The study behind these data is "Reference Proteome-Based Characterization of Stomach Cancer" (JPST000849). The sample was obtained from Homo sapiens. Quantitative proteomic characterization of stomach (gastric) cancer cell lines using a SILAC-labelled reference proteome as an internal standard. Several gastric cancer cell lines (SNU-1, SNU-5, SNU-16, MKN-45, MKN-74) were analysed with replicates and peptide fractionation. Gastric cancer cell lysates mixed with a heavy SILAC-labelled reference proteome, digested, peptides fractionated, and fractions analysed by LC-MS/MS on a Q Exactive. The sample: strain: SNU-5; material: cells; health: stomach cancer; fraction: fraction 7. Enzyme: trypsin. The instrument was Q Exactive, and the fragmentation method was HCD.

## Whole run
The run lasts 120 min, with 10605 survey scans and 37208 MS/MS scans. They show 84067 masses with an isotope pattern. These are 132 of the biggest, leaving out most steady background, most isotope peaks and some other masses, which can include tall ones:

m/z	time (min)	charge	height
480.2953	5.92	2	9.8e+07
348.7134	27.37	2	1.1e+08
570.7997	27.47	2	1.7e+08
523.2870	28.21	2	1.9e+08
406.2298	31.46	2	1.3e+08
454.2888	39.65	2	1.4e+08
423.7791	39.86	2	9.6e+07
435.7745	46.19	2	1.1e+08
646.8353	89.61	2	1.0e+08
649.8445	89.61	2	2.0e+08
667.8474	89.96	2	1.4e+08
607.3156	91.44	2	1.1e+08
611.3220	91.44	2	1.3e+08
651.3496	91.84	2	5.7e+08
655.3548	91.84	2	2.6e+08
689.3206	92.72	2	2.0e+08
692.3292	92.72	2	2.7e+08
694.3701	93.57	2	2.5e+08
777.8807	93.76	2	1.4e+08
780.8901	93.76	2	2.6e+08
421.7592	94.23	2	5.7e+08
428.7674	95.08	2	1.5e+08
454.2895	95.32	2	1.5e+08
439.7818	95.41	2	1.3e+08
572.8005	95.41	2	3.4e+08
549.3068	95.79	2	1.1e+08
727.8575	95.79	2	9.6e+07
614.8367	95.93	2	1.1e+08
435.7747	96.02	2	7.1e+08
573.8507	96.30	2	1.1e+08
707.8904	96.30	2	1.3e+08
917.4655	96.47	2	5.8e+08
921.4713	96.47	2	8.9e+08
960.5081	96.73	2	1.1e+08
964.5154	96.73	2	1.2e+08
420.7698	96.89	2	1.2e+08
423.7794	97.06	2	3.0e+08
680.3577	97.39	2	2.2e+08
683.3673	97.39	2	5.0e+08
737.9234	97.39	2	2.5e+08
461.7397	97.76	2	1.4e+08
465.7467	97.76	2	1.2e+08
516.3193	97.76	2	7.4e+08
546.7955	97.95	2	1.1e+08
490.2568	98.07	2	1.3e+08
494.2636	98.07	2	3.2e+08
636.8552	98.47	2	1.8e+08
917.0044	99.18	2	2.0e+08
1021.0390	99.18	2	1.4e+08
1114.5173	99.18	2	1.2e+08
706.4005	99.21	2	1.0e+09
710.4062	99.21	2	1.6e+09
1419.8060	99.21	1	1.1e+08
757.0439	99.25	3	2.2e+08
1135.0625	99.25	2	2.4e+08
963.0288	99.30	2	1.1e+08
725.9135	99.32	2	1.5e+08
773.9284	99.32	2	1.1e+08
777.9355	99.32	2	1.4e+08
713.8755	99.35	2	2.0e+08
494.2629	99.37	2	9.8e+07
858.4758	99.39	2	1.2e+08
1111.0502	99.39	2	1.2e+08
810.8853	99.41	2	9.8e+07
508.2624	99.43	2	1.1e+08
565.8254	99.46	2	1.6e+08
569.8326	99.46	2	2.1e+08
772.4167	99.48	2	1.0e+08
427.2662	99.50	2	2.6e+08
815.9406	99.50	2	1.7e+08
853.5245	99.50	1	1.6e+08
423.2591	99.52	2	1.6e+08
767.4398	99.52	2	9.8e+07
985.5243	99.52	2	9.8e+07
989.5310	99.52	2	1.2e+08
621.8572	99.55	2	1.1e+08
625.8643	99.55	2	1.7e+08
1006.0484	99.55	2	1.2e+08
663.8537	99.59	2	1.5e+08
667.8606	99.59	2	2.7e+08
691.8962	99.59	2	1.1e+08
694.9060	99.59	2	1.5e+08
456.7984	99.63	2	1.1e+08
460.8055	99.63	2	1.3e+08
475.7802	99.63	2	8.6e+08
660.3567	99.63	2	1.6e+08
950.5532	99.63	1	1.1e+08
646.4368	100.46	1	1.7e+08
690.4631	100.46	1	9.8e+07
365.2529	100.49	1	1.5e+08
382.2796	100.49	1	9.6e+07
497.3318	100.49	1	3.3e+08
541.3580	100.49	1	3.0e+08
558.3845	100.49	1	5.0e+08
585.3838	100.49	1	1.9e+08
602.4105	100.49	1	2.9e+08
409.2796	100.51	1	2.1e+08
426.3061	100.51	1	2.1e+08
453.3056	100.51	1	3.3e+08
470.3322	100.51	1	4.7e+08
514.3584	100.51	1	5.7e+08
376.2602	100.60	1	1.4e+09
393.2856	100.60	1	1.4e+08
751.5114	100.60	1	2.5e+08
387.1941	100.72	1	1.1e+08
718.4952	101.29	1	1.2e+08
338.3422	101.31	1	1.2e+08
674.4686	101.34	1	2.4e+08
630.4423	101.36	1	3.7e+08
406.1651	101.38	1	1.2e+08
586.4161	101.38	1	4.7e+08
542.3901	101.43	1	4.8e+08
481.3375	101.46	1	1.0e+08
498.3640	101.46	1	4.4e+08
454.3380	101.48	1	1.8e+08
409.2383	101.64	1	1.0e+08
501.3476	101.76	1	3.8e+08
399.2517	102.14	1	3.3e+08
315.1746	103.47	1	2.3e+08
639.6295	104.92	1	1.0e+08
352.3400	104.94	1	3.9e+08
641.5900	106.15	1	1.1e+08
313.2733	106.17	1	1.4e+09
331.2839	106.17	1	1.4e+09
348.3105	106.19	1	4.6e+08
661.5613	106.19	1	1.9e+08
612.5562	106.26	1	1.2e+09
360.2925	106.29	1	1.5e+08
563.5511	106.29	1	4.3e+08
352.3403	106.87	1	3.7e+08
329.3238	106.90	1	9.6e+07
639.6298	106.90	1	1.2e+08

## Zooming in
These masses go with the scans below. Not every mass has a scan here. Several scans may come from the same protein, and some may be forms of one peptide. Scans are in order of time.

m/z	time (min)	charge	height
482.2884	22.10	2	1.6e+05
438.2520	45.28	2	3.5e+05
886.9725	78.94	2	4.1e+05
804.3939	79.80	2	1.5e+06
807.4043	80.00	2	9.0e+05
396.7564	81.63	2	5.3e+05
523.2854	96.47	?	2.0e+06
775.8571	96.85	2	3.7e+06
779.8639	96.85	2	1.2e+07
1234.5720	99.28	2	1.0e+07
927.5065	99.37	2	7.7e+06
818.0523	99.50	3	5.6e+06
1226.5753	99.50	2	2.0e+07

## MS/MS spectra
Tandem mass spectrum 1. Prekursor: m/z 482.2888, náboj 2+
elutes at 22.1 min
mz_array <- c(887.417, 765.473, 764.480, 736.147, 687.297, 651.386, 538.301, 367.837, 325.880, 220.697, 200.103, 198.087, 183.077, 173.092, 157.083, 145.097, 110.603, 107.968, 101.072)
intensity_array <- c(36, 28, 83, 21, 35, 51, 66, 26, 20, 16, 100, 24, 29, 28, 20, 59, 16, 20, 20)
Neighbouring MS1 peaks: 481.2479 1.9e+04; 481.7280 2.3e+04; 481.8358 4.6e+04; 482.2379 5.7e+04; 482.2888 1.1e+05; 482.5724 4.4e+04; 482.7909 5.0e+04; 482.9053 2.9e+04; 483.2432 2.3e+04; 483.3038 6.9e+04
Peak annotations:
538.301,y4+
651.386,y5+ +L
764.480,y6+ +L
200.103,b2+ +AQ
183.077,b2-NH3+
101.072,Q immonium
Top candidate: AQLLQQTR(+6)
Chance of being right: 0.80
Close rivals: anything else - 0.20
From: Conserved oligomeric Golgi complex subunit 8 (COG8, Q96MW5), if the peptide is right

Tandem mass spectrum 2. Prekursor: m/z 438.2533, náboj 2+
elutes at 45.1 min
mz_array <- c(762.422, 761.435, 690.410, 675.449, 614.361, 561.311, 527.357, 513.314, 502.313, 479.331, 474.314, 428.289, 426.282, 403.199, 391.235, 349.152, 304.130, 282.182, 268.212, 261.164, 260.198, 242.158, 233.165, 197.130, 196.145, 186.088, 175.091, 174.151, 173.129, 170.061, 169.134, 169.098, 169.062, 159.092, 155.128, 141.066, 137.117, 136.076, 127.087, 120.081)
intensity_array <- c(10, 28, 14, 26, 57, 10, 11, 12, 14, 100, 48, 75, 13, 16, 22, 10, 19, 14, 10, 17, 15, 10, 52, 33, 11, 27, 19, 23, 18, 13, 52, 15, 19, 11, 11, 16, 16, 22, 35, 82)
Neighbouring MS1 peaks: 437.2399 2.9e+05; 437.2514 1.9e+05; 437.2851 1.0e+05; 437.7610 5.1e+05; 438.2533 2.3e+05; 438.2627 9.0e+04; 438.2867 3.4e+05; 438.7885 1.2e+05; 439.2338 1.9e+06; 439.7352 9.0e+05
Peak annotations:
260.198,y2+ +LK
428.289,y4+ +PA
527.357,y5+ +V
186.088,b2+ +AN
349.152,b3+ +Y
169.062,b2-NH3+
136.076,Y immonium
Top candidate: ANYVPALK
Chance of being right: 0.95
Close rivals: n/a
From: Protein ELYS (AHCTF1, Q8WYP5)

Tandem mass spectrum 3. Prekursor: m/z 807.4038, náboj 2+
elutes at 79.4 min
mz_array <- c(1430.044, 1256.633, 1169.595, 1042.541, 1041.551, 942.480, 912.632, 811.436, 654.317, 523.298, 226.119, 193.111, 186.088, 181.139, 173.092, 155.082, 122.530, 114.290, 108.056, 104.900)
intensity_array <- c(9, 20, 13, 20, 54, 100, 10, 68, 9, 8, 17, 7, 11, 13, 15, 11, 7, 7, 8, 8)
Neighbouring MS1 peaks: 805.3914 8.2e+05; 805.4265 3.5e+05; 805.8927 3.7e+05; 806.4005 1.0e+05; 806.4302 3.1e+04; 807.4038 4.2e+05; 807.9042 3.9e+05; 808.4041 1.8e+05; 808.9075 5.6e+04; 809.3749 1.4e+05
Peak annotations:
181.139,y1+ +R(+6)
811.436,y8+
942.480,y9+ +M
1041.551,y10+ +V
1169.595,y11+ +Q
1256.633,y12+ +S
173.092,b2+ +AT
155.082,b2-H2O+
226.119,b3-H2O+
654.317,b7-H2O+
186.088,internal AN
Top candidate: ATANSQVMGSANSTLR(+6)
Chance of being right: 0.90
Close rivals: n/a
From: G-protein coupled receptor family C group 5 member C (GPRC5C, Q9NQ84)

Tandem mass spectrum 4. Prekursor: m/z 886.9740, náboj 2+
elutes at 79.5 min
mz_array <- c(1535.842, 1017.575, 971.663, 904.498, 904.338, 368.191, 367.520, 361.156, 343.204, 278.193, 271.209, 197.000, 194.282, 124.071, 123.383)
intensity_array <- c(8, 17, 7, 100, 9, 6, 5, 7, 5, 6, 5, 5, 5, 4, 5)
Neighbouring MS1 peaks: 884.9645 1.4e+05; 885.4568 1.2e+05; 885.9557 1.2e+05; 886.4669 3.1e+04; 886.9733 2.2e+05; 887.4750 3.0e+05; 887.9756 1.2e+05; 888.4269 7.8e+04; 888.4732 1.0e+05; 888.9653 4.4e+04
Peak annotations:
278.193,y2+ +PR(+6)
904.498,y8+
1017.575,y9+ +I
368.191,b4-H2O+
Top candidate: GLSQNQQIPQNSVTPR(+6)
Chance of being right: 0.60
Close rivals: anything else - 0.40
From: Protein ELYS (AHCTF1, Q8WYP5), if the peptide is right

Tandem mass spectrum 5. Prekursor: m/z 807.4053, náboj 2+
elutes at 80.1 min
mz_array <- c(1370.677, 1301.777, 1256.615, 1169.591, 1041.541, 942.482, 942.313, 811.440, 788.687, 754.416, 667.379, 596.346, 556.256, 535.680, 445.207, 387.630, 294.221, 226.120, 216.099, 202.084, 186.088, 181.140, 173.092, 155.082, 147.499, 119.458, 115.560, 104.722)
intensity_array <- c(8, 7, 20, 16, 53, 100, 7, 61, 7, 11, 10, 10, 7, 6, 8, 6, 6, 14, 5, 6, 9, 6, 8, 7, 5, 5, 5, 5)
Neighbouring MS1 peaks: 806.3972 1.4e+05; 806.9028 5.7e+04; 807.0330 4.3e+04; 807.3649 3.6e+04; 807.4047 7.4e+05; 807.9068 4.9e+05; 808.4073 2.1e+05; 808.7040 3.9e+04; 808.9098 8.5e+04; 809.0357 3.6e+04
Same precursor as scan 3. Recurring here: scan 3's b2+, y1+, y8+, y9+, y10+, y11+ and y12+.
Peak annotations:
181.140,y1+ +R(+6)
294.221,y2+ +L
596.346,y5+ +NST
667.379,y6+ +A
754.416,y7+ +S
811.440,y8+ +G
942.482,y9+ +M
1041.541,y10+ +V
1169.591,y11+ +Q
1256.615,y12+ +S
1370.677,y13+ +N
173.092,b2+ +AT
445.207,b5+ +ANS
155.082,b2-H2O+
226.120,b3-H2O+
186.088,internal AN
202.084,internal NS
216.099,internal SQ
Top candidate: ATANSQVMGSANSTLR(+6)
Chance of being right: 0.99
Close rivals: n/a
From: G-protein coupled receptor family C group 5 member C (GPRC5C, Q9NQ84)

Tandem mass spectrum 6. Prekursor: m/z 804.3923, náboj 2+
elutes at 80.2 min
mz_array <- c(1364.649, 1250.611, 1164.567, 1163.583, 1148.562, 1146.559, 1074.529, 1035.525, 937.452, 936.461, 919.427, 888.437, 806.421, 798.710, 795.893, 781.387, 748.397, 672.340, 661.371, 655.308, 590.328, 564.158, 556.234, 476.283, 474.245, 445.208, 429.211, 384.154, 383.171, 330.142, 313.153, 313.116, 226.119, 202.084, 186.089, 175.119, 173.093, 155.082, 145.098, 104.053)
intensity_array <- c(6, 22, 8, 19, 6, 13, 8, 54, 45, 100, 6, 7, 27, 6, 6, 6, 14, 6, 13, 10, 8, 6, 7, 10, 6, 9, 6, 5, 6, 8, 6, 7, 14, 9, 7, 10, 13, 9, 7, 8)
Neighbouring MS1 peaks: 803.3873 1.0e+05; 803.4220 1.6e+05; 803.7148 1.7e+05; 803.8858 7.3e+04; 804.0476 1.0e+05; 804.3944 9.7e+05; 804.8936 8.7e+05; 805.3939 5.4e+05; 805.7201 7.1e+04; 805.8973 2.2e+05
Compared with scan 3, this peptide measures about 6.02 Da lighter. Recurring here: scan 3's b2+. Shifted by that mass: scan 3's y1+ to 175.119, y9+ to 936.461, y10+ to 1035.525, y11+ to 1163.583, y12+ to 1250.611.
Peak annotations:
175.119,y1+ +R
476.283,y4+ +STL
590.328,y5+ +N
661.371,y6+ +A
748.397,y7+ +S
936.461,y9+ +MG
1035.525,y10+ +V
1163.583,y11+ +Q
1250.611,y12+ +S
1364.649,y13+ +N
173.093,b2+ +AT
445.208,b5+ +ANS
672.340,b7+ +QV
919.427,y9-NH3+
1146.559,y11-NH3+
155.082,b2-H2O+
226.119,b3-H2O+
556.234,b6-NH3+
655.308,b7-NH3+
145.098,a2+
795.893,p-NH3++
186.089,internal AN
202.084,internal NS
330.142,internal NSQ
429.211,internal NSQV
104.053,M immonium
Top candidate: ATANSQVMGSANSTLR
Chance of being right: 0.99
Close rivals: n/a
From: G-protein coupled receptor family C group 5 member C (GPRC5C, Q9NQ84)

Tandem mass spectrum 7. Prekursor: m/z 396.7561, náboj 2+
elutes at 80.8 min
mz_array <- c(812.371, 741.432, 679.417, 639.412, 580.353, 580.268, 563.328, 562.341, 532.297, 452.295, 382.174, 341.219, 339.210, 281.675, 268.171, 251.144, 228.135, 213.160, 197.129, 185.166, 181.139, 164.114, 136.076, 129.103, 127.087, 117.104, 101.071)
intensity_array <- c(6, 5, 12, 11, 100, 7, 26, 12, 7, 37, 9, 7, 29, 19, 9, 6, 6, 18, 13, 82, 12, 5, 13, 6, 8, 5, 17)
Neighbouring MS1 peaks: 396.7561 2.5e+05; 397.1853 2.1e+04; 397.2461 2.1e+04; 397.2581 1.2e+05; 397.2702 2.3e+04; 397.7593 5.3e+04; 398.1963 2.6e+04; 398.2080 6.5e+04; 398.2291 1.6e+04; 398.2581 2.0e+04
Peak annotations:
181.139,y1+ +R(+6)
268.171,y2+ +S
339.210,y3+ +A
452.295,y4+ +I
580.353,y5+ +Q
679.417,y6+ +V
213.160,b2+ +LV
341.219,b3+ +Q
164.114,y1-NH3+
251.144,y2-NH3+
562.341,y5-H2O+
563.328,y5-NH3+
281.675,y5-H2O++
185.166,a2+
228.135,internal VQ
101.071,Q immonium
Top candidate: LVQIASR(+6)
Chance of being right: 0.99
Close rivals: n/a
From: Heterogeneous nuclear ribonucleoprotein U-like protein 2 (HNRNPUL2, Q1KMD3)

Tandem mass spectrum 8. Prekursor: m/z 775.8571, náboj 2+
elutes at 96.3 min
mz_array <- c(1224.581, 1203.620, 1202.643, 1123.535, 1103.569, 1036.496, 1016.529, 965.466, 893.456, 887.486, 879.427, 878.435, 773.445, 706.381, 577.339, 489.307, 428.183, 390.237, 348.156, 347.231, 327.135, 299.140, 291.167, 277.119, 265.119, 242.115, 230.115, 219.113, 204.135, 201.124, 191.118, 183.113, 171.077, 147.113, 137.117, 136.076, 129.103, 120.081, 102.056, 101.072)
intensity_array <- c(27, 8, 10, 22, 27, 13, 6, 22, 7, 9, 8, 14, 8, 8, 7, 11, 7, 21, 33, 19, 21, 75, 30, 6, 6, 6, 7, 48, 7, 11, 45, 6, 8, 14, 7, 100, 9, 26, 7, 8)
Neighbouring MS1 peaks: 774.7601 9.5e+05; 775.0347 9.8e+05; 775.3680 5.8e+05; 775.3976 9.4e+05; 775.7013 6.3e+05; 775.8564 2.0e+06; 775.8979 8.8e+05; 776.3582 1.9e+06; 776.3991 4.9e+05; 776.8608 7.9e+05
Peak annotations:
147.113,y1+ +K
347.231,y3+ +SL
577.339,y5+ +MV
706.381,y6+ +E
878.435,y8+ +GD
965.466,y9+ +S
1036.496,y10+ +A
1123.535,y11+ +S
1224.581,y12+ +T
327.135,b2+ +YY
428.183,b3+ +T
129.103,y1-H2O+
299.140,a2+
183.113,internal SL-H2O
201.124,internal SL
265.119,internal YT
102.056,E immonium
136.076,Y immonium
Top candidate: YYTSASGDEMVSLK
Chance of being right: 0.99
Close rivals: n/a
From: Heat shock protein HSP 90-alpha (HSP90AA1, P07900)

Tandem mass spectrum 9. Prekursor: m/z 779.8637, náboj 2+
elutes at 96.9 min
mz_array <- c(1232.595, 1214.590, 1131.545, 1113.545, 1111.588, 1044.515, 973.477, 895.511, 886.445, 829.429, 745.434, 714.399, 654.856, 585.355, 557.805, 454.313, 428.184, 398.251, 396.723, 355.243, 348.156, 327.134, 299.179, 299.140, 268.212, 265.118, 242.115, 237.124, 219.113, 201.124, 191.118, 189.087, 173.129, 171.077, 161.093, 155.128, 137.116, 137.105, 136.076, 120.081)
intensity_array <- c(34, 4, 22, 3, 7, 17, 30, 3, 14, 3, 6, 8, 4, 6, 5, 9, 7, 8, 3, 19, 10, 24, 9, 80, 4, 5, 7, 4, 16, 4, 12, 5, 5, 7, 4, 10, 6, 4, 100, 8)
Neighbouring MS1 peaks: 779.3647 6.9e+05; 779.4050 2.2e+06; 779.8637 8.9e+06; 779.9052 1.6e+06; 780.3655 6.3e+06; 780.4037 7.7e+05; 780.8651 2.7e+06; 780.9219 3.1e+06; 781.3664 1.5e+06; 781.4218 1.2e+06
Against scan 8, the neutral mass is about 8.01 Da heavier. Shared peaks include scan 8's b2+ and b3+. Moved by the same mass: scan 8's y1+ to 155.128, y3+ to 355.243, y5+ to 585.355, y6+ to 714.399, y8+ to 886.445.
Peak annotations:
155.128,y1+ +K(+8)
268.212,y2+ +L
355.243,y3+ +S
454.313,y4+ +V
585.355,y5+ +M
714.399,y6+ +E
829.429,y7+ +D
886.445,y8+ +G
973.477,y9+ +S
1044.515,y10+ +A
1131.545,y11+ +S
1232.595,y12+ +T
327.134,b2+ +YY
428.184,b3+ +T
137.116,y1-H2O+
1113.545,y11-H2O+
1214.590,y12-H2O+
299.140,a2+
161.093,internal TS-CO
171.077,internal TS-H2O
173.129,internal SL-CO
189.087,internal TS
201.124,internal SL
237.124,internal YT-CO
265.118,internal YT
136.076,Y immonium
Top candidate: YYTSASGDEMVSLK(+8)
Chance of being right: 0.99
Close rivals: n/a
From: Heat shock protein HSP 90-alpha (HSP90AA1, P07900)

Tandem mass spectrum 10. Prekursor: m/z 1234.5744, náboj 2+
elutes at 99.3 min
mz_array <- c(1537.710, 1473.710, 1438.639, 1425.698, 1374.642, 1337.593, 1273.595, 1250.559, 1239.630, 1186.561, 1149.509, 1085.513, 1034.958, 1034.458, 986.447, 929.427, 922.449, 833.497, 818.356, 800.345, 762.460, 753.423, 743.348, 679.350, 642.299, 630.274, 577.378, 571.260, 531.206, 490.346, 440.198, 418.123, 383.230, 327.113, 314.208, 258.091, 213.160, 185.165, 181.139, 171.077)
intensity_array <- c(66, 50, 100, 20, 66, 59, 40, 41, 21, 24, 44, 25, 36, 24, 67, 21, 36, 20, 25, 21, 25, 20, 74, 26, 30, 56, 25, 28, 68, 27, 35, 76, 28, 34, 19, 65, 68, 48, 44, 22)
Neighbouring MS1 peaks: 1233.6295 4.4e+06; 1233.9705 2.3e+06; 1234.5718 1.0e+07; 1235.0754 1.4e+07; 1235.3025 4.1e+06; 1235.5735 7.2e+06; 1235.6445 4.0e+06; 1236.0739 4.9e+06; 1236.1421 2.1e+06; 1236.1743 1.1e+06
Peak annotations:
181.139,y1+ +R(+6)
571.260,y4+ +NM(ox)E
642.299,y5+ +A
743.348,y6+ +T
929.427,y7+ +W
986.447,y8+ +G
1149.509,y9+ +Y
1250.559,y10+ +T
1337.593,y11+ +S
1438.639,y12+ +T
1537.710,y13+ +V
1034.458,y17++
213.160,b2+ +LV
314.208,b3+ +T
818.356,b7+
679.350,y6-CH4SO+
922.449,y8-CH4SO+
1085.513,y9-CH4SO+
1186.561,y10-CH4SO+
1273.595,y11-CH4SO+
1374.642,y12-CH4SO+
1473.710,y13-CH4SO+
383.230,b4-H2O+
800.345,b7-H2O+
185.165,a2+
258.091,internal PC(cam)
418.123,internal PC(cam)C(cam)
531.206,internal PC(cam)C(cam)I
630.274,internal PC(cam)C(cam)IV
1034.958,y17++ 13C
Top candidate: LVTSPC(cam)C(cam)IVTSTYGWTANM(ox)ER(+6)
Chance of being right: 0.99
Close rivals: n/a
From: Heat shock protein HSP 90-alpha (HSP90AA1, P07900)

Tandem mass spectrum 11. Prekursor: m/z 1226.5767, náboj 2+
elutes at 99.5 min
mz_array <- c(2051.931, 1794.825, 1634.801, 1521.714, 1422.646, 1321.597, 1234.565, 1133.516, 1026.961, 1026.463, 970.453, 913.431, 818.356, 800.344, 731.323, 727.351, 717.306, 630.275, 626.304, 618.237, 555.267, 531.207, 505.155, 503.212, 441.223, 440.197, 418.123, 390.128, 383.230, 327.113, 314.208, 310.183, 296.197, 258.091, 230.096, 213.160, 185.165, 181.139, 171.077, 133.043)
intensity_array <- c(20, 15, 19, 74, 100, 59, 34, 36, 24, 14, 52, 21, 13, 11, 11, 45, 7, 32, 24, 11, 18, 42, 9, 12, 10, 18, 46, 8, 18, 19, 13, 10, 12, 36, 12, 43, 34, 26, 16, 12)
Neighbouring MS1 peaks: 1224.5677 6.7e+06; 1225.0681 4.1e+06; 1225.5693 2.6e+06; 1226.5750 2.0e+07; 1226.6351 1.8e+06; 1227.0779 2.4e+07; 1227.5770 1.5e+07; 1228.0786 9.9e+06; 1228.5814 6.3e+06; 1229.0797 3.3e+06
Compared with scan 10, the neutral mass is about 16.00 Da lighter. The peaks in common include scan 10's b2+, b3+, b7+ and y1+. Shifted by that mass: scan 10's y4+ to 555.267, y5+ to 626.304, y6+ to 727.351, y7+ to 913.431, y8+ to 970.453.
Peak annotations:
181.139,y1+ +R(+6)
310.183,y2+ +E
441.223,y3+ +M
555.267,y4+ +N
626.304,y5+ +A
727.351,y6+ +T
913.431,y7+ +W
970.453,y8+ +G
1133.516,y9+ +Y
1234.565,y10+ +T
1321.597,y11+ +S
1422.646,y12+ +T
1521.714,y13+ +V
1634.801,y14+ +I
1794.825,y15+ +C(cam)
2051.931,y17+ +PC(cam)
1026.463,y17++
213.160,b2+ +LV
314.208,b3+ +T
818.356,b7+
296.197,b3-H2O+
383.230,b4-H2O+
800.344,b7-H2O+
185.165,a2+
230.096,internal PC(cam)-CO
258.091,internal PC(cam)
418.123,internal PC(cam)C(cam)
505.155,internal SPC(cam)C(cam)
531.207,internal PC(cam)C(cam)I
630.275,internal PC(cam)C(cam)IV
731.323,internal PC(cam)C(cam)IVT
133.043,C(cam) immonium
1026.961,y17++ 13C
Top candidate: LVTSPC(cam)C(cam)IVTSTYGWTANMER(+6)
Chance of being right: 0.99
Close rivals: n/a
From: Heat shock protein HSP 90-alpha (HSP90AA1, P07900)

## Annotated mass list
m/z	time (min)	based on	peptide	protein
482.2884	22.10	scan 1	AQLLQQTR(+6) (uncertain)	COG8, if the peptide is right
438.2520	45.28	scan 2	ANYVPALK	AHCTF1
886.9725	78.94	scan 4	GLSQNQQIPQNSVTPR(+6) (uncertain)	AHCTF1, if the peptide is right
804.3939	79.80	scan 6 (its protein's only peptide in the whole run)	ATANSQVMGSANSTLR	GPRC5C (rests on one peptide)
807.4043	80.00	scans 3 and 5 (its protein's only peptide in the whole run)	ATANSQVMGSANSTLR(+6)	GPRC5C (rests on one peptide)
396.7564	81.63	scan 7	LVQIASR(+6)	HNRNPUL2
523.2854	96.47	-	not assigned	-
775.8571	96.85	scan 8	YYTSASGDEMVSLK	HSP90AA1
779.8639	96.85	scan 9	YYTSASGDEMVSLK(+8)	HSP90AA1
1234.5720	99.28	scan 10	LVTSPC(cam)C(cam)IVTSTYGWTANM(ox)ER(+6)	HSP90AA1
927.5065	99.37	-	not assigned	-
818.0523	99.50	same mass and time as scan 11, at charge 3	LVTSPC(cam)C(cam)IVTSTYGWTANMER(+6)	HSP90AA1
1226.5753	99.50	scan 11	LVTSPC(cam)C(cam)IVTSTYGWTANMER(+6)	HSP90AA1

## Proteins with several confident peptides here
- Scans 8, 9, 10 and 11: 2 peptides of Heat shock protein HSP 90-alpha (HSP90AA1, P07900). These scans cover residues 465-478 and 592-612 of its 732 residues.